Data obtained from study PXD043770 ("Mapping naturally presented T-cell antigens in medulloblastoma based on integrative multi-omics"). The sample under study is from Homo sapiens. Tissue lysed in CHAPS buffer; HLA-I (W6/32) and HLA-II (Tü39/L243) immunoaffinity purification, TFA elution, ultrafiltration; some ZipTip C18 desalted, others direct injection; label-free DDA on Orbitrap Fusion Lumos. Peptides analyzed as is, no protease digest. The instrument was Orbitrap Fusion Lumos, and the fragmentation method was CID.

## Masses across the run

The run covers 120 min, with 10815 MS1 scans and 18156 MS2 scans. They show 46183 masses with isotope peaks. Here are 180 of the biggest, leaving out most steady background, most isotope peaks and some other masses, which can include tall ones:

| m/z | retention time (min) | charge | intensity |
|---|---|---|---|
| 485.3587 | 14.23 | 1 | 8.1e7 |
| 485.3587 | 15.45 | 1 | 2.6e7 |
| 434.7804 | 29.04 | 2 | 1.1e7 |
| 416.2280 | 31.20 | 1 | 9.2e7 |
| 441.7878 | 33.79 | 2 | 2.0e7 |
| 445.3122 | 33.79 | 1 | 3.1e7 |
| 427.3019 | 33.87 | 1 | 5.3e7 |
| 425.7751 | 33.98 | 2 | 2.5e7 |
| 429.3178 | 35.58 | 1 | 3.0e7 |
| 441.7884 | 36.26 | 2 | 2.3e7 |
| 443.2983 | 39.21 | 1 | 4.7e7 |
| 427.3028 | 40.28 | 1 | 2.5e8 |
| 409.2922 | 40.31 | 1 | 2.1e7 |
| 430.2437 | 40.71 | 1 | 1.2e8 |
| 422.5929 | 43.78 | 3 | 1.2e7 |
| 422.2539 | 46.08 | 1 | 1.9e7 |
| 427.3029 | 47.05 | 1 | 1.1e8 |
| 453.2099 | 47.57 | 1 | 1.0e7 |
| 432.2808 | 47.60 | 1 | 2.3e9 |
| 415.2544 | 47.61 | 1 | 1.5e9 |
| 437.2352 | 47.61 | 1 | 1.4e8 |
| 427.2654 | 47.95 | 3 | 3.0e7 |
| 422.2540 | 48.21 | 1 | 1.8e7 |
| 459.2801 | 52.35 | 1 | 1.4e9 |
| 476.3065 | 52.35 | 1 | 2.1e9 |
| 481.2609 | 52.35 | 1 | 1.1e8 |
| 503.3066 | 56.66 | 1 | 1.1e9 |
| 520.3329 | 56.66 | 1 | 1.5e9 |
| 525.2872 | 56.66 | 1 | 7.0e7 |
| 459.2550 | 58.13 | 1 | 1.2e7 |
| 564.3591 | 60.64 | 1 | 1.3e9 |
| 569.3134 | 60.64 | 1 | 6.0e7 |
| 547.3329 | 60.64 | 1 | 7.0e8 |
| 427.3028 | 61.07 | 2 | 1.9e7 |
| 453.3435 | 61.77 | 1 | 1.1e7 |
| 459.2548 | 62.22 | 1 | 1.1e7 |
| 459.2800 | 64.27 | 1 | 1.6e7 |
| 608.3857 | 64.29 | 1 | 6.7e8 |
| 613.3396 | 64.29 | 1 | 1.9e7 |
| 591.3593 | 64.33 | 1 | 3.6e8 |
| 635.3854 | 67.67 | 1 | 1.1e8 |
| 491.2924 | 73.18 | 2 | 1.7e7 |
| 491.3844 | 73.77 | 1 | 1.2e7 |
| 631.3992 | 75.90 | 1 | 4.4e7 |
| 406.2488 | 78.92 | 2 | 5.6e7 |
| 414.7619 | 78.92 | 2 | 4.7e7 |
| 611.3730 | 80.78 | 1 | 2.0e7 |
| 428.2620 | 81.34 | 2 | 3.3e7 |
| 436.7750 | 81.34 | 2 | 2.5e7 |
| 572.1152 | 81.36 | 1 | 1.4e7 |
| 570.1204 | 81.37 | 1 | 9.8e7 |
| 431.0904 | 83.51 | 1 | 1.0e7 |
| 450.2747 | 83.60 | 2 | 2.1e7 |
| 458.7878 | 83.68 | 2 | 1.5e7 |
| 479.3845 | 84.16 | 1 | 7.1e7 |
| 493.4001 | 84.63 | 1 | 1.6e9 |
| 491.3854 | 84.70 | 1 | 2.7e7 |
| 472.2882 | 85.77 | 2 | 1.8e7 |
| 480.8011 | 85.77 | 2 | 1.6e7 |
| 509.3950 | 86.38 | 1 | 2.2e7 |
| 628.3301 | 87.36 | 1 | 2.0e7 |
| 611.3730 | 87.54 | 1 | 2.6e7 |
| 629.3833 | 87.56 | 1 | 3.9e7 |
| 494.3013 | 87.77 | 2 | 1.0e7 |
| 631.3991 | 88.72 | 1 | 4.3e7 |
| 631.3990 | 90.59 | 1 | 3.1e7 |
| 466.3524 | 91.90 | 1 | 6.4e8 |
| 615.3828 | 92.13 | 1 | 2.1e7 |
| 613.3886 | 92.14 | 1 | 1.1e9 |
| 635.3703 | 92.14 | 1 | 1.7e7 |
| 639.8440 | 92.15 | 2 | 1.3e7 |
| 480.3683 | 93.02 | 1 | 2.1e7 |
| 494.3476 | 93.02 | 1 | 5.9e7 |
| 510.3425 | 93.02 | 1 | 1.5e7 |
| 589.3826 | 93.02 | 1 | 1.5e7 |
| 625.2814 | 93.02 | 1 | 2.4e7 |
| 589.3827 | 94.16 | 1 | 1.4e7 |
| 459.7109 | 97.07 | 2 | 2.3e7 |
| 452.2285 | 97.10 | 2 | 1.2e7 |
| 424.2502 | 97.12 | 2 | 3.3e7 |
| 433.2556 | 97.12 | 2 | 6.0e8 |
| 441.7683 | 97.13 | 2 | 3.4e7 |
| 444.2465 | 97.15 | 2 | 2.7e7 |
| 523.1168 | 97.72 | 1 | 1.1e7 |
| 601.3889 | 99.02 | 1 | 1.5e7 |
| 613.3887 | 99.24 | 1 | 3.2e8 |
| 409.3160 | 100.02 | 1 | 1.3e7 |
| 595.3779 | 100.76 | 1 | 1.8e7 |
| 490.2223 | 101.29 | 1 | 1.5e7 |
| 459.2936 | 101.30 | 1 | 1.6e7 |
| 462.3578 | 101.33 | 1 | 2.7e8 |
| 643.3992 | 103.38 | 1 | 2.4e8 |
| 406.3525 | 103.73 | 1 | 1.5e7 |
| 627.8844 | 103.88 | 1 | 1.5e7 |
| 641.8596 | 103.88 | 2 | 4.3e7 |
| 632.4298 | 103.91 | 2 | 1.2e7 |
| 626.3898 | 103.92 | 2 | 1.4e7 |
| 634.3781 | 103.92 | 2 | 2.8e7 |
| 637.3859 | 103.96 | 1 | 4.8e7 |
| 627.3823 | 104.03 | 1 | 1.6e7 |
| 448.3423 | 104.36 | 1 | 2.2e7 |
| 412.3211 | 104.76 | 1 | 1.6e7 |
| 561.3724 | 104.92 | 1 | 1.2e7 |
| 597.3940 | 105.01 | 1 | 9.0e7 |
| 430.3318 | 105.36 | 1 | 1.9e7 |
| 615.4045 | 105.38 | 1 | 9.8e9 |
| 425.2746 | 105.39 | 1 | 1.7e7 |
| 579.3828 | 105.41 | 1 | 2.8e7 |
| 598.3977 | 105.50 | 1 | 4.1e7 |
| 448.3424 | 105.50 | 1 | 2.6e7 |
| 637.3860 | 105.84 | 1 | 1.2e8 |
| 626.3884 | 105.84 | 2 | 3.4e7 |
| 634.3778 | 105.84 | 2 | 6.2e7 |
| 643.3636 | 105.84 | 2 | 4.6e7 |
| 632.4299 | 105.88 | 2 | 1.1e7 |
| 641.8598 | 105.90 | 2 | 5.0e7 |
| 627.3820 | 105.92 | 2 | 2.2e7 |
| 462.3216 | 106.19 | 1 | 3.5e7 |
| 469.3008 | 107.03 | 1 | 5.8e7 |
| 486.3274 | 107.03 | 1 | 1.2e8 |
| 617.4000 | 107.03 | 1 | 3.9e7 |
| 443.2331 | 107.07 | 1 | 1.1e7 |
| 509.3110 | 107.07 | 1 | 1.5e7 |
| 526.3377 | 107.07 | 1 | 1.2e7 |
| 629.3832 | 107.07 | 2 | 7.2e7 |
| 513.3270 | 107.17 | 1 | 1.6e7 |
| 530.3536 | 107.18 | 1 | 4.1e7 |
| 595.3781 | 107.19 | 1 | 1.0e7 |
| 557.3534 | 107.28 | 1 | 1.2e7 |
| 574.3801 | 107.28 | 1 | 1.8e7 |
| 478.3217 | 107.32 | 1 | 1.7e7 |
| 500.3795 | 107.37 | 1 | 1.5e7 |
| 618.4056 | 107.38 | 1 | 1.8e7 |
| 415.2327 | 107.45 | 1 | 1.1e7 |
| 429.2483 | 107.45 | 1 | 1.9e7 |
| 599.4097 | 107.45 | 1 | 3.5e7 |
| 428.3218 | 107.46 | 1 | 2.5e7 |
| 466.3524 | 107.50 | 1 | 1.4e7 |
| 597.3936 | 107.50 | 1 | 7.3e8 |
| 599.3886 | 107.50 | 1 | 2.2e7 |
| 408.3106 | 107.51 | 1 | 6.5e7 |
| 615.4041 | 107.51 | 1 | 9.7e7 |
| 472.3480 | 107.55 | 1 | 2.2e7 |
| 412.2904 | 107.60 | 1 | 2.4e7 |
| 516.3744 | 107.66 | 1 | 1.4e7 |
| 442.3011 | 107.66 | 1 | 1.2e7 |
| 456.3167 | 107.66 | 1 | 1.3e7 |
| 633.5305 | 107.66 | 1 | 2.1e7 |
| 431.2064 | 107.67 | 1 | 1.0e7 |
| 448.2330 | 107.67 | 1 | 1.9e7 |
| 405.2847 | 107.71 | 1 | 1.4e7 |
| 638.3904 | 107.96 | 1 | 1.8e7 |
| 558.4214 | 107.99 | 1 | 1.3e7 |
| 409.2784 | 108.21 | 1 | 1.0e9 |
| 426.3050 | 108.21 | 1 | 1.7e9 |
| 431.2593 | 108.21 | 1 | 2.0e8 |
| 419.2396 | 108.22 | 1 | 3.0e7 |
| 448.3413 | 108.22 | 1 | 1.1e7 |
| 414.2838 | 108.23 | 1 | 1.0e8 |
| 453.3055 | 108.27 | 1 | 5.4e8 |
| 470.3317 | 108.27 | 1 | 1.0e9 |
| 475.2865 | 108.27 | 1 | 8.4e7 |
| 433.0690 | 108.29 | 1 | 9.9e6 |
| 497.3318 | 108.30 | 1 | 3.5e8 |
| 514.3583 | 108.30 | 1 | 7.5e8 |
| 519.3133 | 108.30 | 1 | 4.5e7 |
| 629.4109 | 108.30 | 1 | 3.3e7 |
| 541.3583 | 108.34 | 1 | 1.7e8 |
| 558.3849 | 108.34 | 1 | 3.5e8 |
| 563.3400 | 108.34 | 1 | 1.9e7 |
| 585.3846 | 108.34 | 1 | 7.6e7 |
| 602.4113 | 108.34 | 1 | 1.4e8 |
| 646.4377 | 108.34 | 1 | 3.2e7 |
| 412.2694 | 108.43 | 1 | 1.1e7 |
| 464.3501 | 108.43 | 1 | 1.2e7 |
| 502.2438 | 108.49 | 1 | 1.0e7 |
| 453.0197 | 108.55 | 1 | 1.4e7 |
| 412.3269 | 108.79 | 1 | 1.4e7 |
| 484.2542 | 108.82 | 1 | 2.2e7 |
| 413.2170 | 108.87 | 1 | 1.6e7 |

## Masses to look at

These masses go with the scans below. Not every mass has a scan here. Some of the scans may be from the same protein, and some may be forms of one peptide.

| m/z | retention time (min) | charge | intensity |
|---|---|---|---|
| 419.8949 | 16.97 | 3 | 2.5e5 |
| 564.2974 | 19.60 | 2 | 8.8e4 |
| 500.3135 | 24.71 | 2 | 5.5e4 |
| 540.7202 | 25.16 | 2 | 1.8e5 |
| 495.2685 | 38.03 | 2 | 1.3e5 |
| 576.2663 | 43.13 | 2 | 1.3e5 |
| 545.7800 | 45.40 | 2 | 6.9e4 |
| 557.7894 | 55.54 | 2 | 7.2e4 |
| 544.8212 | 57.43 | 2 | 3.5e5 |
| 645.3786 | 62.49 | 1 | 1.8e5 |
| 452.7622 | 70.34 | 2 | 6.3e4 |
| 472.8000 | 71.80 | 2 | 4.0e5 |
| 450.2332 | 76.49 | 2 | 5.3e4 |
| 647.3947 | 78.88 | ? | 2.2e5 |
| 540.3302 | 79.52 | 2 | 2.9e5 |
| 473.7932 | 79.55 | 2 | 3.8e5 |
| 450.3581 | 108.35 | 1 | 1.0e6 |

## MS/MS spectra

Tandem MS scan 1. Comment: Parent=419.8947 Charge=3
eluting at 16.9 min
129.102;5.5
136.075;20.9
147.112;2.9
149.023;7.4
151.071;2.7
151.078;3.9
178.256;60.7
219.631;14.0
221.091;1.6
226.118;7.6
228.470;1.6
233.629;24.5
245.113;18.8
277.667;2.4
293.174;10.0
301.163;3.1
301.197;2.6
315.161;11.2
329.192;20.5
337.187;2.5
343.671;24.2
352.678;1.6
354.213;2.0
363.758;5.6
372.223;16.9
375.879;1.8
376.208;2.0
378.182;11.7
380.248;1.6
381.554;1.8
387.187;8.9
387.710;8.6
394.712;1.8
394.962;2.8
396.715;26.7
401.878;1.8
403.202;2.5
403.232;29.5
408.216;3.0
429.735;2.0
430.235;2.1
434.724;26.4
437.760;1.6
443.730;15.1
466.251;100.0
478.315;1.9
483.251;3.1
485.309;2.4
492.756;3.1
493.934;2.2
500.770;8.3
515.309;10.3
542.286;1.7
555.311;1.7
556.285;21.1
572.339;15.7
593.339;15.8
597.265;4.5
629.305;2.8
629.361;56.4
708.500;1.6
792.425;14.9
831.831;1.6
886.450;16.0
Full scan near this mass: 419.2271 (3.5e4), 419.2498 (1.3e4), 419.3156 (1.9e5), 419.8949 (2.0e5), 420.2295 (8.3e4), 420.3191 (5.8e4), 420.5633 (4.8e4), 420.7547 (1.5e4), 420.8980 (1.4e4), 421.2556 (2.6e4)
Assignment: RTAHYGSLPQK (99%)
From: Myelin basic protein (MBP, P02686)
Annotated peaks: 147.112 = y1+, 372.223 = y3+, 485.309 = y4+, 572.339 = y5+, 629.361 = y6+, 792.425 = y7+, 396.715 = y7++, 329.192 = b3+, 466.251 = b4+, 233.629 = b4++, 315.161 = b5++, 343.671 = b6++, 387.187 = b7++, 886.450 = b8+, 443.730 = b8++, 556.285 = b10++, 129.102 = y1-H2O+, 354.213 = y3-H2O+, 555.311 = y5-NH3+, 277.667 = y5-H2O++, 387.710 = y7-H2O++, 542.286 = y10-H2O++, 378.182 = b7-H2O++, 434.724 = b8-H2O++, 483.251 = b9-H2O++, 301.197 = a3+, 221.091 = int YG, 226.118 = int PQ, 136.075 = immonium Y

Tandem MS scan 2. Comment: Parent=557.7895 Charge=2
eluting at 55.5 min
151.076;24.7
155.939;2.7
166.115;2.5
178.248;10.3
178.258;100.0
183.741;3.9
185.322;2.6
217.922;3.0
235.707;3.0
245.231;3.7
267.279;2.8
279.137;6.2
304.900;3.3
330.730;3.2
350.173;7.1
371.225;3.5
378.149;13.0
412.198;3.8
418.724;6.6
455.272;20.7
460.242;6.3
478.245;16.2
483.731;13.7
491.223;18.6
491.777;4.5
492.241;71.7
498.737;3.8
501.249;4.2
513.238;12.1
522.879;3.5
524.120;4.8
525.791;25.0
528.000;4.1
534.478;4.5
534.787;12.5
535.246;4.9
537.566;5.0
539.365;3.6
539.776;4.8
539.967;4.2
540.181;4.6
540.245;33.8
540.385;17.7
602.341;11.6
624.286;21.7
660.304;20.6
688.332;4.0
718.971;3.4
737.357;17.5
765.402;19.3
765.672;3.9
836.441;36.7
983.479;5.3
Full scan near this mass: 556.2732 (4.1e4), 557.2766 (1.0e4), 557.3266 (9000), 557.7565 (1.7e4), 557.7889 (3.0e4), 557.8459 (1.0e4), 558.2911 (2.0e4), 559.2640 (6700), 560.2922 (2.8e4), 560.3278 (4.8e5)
Assignment: RQGIFYAM[+15.9949]L (99%)
From: Protein wntless homolog (WLS, Q5T9L3)
Annotated peaks: 279.137 = y2+, 350.173 = y3+, 513.238 = y4+, 660.304 = y5+, 455.272 = b4+, 602.341 = b5+, 765.402 = b6+, 836.441 = b7+, 418.724 = b7++, 983.479 = b8+, 492.241 = b8++, 483.731 = b8-NH3++, 525.791 = parent-CH4SO++

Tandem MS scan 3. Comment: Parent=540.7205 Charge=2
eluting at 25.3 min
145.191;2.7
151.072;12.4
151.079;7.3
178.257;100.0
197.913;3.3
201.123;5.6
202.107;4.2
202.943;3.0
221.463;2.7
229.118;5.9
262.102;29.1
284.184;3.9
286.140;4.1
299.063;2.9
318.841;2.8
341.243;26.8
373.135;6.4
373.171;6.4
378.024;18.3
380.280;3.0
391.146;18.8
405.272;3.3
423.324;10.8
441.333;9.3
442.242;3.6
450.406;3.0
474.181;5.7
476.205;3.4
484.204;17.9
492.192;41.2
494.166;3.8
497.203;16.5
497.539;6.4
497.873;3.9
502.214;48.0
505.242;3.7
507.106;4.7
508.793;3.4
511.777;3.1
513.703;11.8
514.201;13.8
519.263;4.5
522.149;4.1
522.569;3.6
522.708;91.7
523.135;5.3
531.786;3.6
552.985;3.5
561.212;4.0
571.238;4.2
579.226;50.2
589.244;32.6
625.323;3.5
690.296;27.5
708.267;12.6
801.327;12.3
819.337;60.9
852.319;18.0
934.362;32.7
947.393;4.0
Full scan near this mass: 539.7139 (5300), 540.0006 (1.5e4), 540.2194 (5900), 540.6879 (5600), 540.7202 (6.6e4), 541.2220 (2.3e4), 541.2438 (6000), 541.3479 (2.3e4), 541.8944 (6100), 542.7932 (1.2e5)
Assignment: DIGSESTEDQ (99%)
From: Alpha-S1-casein (CSN1S1, P02662, Bos taurus), a common contaminant
Annotated peaks: 262.102 = y2+, 391.146 = y3+, 492.192 = y4+, 579.226 = y5+, 708.267 = y6+, 852.319 = y8+, 229.118 = b2+, 286.140 = b3+, 373.171 = b4+, 502.214 = b5+, 589.244 = b6+, 690.296 = b7+, 819.337 = b8+, 934.362 = b9+, 373.135 = y3-H2O+, 474.181 = y4-H2O+, 561.212 = y5-H2O+, 947.393 = y9-H2O+, 484.204 = b5-H2O+, 571.238 = b6-H2O+, 801.327 = b8-H2O+, 201.123 = a2+

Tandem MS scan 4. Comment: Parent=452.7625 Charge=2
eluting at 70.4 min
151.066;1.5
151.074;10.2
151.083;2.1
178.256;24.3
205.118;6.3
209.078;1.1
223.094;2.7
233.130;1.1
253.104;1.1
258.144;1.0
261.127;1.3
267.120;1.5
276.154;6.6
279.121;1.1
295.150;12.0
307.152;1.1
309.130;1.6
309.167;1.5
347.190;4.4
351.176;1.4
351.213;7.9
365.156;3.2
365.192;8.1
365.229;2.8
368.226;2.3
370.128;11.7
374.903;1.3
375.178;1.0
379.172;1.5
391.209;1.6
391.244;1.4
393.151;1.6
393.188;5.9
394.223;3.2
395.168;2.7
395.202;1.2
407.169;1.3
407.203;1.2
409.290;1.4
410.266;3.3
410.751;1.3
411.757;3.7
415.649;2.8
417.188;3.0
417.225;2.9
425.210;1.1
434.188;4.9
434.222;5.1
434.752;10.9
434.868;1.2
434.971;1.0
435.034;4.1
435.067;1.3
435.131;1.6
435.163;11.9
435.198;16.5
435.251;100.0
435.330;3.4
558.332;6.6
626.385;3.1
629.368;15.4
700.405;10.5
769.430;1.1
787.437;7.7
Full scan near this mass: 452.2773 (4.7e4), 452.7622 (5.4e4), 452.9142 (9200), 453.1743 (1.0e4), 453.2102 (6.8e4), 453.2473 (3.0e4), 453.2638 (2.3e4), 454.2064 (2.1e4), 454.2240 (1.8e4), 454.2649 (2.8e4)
Assignment: M[+15.9949]LALLAASV (99%)
From: Neuronal pentraxin-2 (NPTX2, P47972)
Annotated peaks: 205.118 = y2+, 276.154 = y3+, 347.190 = y4+, 261.127 = b2+, 558.332 = b5+, 629.368 = b6+, 700.405 = b7+, 787.437 = b8+, 258.144 = y3-H2O+, 626.385 = y7-H2O+, 769.430 = b8-H2O+, 233.130 = a2+

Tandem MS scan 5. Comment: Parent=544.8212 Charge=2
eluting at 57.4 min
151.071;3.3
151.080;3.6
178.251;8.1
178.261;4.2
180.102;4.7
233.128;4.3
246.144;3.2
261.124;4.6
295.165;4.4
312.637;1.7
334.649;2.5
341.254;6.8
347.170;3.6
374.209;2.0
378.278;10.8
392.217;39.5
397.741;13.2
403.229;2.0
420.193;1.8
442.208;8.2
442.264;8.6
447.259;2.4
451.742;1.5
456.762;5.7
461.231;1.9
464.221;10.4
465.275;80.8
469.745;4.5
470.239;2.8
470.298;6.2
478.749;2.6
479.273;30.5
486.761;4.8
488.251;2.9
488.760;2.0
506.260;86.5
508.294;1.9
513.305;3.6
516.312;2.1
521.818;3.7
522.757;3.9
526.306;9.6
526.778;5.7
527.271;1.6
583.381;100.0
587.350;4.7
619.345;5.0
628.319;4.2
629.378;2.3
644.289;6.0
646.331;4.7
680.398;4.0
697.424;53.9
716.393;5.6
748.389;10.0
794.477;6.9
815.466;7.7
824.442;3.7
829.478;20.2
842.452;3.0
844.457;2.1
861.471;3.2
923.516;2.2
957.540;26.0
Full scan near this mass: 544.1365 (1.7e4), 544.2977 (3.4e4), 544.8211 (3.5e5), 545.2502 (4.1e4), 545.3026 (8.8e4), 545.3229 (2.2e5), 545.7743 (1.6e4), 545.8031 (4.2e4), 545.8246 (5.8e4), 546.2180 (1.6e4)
Assignment: KVIEINPYL (99%)
From: Proteasome subunit beta type-8 (PSMB8, P28062) (or a close relative)
Annotated peaks: 295.165 = y2+, 392.217 = y3+, 506.260 = y4+, 619.345 = y5+, 748.389 = y6+, 861.471 = y7+, 341.254 = b3+, 470.298 = b4+, 583.381 = b5+, 697.424 = b6+, 794.477 = b7+, 397.741 = b7++, 957.540 = b8+, 479.273 = b8++, 488.251 = y4-H2O+, 680.398 = b6-NH3+, 233.128 = int PY-CO, 261.124 = int PY
Further peaks fit a co-eluting peptide: IM[+15.9949]LEALERV (2+, m/z 545.30): 374.209 = b3+, 403.229 = y3+, 516.312 = y4+, 587.350 = y5+, 716.393 = y6+, 829.478 = y7+

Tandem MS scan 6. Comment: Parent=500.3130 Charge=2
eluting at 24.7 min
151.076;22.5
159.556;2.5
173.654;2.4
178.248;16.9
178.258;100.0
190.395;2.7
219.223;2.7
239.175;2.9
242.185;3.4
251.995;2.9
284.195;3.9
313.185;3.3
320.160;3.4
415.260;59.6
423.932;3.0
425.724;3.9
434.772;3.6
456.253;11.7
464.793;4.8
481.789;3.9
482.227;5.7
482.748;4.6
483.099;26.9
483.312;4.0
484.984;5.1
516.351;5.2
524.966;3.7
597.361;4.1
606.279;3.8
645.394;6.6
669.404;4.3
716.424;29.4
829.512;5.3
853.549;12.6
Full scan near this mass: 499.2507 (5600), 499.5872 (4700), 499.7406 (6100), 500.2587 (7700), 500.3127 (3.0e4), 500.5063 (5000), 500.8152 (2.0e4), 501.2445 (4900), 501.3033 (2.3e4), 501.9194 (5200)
Assignment: AVIAELKKQ (99%)
From: 60 kDa heat shock protein, mitochondrial (HSPD1, P10809)
Annotated peaks: 516.351 = y4+, 645.394 = y5+, 716.424 = y6+, 829.512 = y7+, 415.260 = y7++, 464.793 = y8++, 284.195 = b3+, 597.361 = b6+, 853.549 = b8+

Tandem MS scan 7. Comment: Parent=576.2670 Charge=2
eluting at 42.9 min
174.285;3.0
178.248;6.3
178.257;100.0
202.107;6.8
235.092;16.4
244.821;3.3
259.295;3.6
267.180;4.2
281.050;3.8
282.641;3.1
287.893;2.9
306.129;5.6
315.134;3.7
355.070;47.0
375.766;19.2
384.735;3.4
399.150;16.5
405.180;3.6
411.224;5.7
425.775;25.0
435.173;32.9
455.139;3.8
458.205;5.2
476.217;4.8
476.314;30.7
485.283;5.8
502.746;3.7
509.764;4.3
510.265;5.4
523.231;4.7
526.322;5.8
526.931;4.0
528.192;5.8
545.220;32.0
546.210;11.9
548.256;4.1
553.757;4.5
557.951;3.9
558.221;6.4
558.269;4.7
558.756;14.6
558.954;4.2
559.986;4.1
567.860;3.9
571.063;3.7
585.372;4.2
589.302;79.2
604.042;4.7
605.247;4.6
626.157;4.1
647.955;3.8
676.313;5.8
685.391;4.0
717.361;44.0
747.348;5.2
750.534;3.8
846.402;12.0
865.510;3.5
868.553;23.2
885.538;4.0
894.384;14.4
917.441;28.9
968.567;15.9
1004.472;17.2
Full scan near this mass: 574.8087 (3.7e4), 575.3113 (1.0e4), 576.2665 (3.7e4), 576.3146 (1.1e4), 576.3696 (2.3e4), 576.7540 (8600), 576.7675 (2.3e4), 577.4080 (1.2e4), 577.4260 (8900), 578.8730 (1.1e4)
Assignment: SAVM[+15.9949]ALQEASE (99%)
From: Histone H3.2 (H3C15, Q71DI3)
Annotated peaks: 235.092 = y2+, 306.129 = y3+, 435.173 = y4+, 676.313 = y6+, 747.348 = y7+, 894.384 = y8+, 405.180 = b4+, 476.217 = b5+, 589.302 = b6+, 717.361 = b7+, 846.402 = b8+, 917.441 = b9+, 1004.472 = b10+, 545.220 = y5-H2O+, 458.205 = b5-H2O+

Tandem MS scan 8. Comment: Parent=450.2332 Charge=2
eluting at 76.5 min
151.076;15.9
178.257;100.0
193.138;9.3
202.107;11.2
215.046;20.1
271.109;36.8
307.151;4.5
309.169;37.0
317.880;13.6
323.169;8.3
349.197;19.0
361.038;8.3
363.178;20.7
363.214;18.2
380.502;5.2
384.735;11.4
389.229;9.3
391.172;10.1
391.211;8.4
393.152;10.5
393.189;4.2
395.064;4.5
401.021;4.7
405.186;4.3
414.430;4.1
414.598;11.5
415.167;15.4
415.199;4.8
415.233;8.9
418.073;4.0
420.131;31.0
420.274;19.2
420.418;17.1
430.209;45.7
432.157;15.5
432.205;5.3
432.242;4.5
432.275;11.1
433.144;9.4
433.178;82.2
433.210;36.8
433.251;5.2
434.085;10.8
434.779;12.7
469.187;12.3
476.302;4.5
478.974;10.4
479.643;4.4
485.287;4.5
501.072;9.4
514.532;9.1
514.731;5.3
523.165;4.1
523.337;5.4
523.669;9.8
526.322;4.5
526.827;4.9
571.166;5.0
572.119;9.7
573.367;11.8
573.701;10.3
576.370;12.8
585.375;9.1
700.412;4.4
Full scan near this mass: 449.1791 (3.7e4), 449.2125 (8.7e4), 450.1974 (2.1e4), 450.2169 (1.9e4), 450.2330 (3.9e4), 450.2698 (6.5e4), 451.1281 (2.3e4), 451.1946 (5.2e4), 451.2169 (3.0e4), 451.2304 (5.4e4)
Assignment: unassigned

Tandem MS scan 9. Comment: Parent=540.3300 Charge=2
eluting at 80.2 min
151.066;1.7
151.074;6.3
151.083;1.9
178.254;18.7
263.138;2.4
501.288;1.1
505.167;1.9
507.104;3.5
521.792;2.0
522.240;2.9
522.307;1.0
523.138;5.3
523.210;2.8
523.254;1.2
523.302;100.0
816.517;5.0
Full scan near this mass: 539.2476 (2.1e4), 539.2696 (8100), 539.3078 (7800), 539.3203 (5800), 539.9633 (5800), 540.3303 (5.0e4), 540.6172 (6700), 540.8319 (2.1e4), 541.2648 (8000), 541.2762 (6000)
Assignment: unknown

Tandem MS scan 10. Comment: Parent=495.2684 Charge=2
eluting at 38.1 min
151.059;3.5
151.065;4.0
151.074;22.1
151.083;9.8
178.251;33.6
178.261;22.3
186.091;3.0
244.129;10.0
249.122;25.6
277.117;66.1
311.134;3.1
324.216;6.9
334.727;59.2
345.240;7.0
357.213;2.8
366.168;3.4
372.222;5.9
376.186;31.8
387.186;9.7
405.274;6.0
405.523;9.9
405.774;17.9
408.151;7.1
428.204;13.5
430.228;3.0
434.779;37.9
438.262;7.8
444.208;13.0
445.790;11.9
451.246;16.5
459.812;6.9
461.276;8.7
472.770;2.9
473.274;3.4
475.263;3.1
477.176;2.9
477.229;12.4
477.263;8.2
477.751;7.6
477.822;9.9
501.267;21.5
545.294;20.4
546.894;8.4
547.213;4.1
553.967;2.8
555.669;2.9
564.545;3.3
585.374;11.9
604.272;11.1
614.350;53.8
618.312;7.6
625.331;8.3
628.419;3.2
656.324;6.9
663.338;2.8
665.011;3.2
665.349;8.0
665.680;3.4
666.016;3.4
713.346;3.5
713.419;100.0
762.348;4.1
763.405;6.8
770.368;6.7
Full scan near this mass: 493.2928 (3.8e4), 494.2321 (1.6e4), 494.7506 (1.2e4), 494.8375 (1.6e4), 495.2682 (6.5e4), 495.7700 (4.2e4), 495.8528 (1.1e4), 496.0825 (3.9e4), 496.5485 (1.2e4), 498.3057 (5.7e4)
Assignment: FEVIEKPQ (98%)
From: ATP synthase peripheral stalk subunit F6, mitochondrial (ATP5PF, P18859)
Annotated peaks: 244.129 = y2+, 372.222 = y3+, 501.267 = y4+, 614.350 = y5+, 713.419 = y6+, 357.213 = y6++, 277.117 = b2+, 376.186 = b3+, 618.312 = b5+, 249.122 = a2+

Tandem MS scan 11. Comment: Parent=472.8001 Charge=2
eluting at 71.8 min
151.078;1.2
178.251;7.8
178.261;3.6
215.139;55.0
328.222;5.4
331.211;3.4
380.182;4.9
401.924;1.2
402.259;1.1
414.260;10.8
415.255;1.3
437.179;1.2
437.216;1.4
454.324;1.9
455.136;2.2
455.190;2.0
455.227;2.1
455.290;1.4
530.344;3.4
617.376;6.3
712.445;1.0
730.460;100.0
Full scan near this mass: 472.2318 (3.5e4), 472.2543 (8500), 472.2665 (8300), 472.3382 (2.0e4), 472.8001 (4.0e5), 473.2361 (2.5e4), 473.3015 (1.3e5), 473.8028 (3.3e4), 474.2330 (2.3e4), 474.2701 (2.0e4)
Assignment: RLFLSLPV (70%); FLRLSLPV (30%)
From: Apolipoprotein C-I (APOC1, P02654), if the peptide is right
Annotated peaks (first sequence): 215.139 = y2+, 328.222 = y3+, 415.255 = y4+, 530.344 = b4+, 617.376 = b5+, 730.460 = b6+, 414.260 = b7++, 712.445 = b6-H2O+

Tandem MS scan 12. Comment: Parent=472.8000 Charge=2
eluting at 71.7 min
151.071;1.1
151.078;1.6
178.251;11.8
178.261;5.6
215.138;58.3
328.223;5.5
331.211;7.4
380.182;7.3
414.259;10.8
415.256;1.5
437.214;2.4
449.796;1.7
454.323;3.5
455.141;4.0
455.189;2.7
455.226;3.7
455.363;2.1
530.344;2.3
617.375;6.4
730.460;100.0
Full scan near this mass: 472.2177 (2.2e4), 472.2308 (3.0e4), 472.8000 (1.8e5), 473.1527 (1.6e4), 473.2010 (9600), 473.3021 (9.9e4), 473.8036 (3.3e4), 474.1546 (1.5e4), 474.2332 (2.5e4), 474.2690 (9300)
Assignment: RLFLSLPV (65%); FLRLSLPV (30%)
From: Apolipoprotein C-I (APOC1, P02654), if the peptide is right
Annotated peaks (first sequence): 215.138 = y2+, 328.223 = y3+, 415.256 = y4+, 530.344 = b4+, 617.375 = b5+, 730.460 = b6+, 414.259 = b7++

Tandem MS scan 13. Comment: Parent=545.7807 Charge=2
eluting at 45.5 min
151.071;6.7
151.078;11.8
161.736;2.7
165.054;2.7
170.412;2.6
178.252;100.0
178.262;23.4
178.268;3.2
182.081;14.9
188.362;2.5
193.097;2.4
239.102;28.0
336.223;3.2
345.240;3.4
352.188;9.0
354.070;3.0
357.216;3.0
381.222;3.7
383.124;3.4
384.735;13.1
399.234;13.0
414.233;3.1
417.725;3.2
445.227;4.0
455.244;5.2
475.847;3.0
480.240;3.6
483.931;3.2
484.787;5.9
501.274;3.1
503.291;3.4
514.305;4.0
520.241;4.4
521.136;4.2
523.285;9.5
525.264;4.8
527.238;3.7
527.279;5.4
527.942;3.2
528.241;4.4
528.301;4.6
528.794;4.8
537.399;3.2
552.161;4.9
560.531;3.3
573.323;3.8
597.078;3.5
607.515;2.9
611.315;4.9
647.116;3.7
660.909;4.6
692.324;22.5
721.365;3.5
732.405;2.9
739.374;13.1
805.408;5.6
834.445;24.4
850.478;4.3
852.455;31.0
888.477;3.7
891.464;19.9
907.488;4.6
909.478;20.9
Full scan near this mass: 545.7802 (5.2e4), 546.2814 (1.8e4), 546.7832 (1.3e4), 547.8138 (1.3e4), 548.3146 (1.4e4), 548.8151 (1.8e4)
Assignment: ERIPDQLGY (99%)
From: Ragulator complex protein LAMTOR4 (LAMTOR4, Q0VGL1)
Annotated peaks: 182.081 = y1+, 239.102 = y2+, 352.188 = y3+, 480.240 = y4+, 692.324 = y6+, 805.408 = y7+, 399.234 = b3+, 611.315 = b5+, 739.374 = b6+, 852.455 = b7+, 909.478 = b8+, 455.244 = b8++, 381.222 = b3-H2O+, 721.365 = b6-H2O+, 834.445 = b7-H2O+, 417.725 = b7-H2O++, 891.464 = b8-H2O+

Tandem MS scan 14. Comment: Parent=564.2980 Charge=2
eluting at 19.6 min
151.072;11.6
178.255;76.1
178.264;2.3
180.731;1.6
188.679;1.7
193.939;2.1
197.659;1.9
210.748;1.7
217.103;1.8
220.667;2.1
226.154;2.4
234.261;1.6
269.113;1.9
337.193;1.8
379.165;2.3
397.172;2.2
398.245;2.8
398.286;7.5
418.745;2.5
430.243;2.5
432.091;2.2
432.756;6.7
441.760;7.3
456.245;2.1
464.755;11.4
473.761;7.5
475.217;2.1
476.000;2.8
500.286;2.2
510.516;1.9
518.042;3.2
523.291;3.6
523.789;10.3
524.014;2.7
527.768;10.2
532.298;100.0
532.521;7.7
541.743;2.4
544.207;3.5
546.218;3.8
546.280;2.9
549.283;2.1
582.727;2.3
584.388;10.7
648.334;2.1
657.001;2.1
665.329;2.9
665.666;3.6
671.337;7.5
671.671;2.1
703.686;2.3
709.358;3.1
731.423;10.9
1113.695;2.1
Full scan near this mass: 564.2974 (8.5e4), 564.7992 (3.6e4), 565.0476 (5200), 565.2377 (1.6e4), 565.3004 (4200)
Assignment: RLKSVM[+15.9949]QSY (99%)
From: Exocyst complex component 3-like protein (EXOC3L1, Q86VI1)
Annotated peaks: 269.113 = y2+, 397.172 = y3+, 544.207 = y4+, 398.286 = b3+, 584.388 = b5+, 731.423 = b6+, 430.243 = b7++, 473.761 = b8++, 379.165 = y3-H2O+, 464.755 = b8-H2O++, 532.298 = parent-CH4SO++

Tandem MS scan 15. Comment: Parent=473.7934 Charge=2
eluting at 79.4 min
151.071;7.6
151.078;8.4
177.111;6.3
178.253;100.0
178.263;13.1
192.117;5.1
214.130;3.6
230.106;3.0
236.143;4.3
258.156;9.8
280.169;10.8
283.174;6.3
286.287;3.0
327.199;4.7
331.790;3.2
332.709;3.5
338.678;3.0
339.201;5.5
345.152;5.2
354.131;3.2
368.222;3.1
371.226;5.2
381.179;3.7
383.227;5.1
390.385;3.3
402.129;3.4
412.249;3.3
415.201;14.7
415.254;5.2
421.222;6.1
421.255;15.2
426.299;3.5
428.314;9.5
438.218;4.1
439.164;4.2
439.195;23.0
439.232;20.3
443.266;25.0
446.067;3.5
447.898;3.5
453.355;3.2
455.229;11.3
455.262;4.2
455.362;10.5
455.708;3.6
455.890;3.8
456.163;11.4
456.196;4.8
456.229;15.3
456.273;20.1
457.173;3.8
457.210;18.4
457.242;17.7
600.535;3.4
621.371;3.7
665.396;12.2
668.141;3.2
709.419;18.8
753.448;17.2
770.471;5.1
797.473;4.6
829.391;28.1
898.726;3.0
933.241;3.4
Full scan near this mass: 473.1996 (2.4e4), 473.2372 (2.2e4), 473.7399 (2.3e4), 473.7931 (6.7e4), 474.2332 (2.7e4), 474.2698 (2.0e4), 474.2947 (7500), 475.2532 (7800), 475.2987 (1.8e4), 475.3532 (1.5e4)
Assignment: none found

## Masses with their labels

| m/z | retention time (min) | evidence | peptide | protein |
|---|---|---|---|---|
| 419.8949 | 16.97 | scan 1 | RTAHYGSLPQK | MBP |
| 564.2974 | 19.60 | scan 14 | RLKSVM[+15.9949]QSY | EXOC3L1 |
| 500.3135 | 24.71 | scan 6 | AVIAELKKQ | HSPD1 |
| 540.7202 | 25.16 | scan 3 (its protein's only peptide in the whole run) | DIGSESTEDQ | CSN1S1 of Bos taurus, a contaminant (rests on one peptide) |
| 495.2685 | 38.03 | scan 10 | FEVIEKPQ | ATP5PF |
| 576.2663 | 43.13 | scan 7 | SAVM[+15.9949]ALQEASE | H3C15 |
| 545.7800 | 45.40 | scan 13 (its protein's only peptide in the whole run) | ERIPDQLGY | LAMTOR4 (rests on one peptide) |
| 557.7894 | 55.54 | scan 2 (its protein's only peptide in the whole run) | RQGIFYAM[+15.9949]L | WLS (rests on one peptide) |
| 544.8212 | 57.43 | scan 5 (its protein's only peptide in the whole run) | KVIEINPYL | PSMB8 (or a close relative) (rests on one peptide) |
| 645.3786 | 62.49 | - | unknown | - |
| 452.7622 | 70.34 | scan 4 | M[+15.9949]LALLAASV | NPTX2 |
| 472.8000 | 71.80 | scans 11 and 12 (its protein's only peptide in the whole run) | RLFLSLPV (uncertain) | APOC1, if the peptide is right (rests on one peptide) |
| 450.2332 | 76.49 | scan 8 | unknown | - |
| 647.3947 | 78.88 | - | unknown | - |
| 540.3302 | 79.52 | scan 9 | unknown | - |
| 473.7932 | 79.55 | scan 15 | unknown | - |
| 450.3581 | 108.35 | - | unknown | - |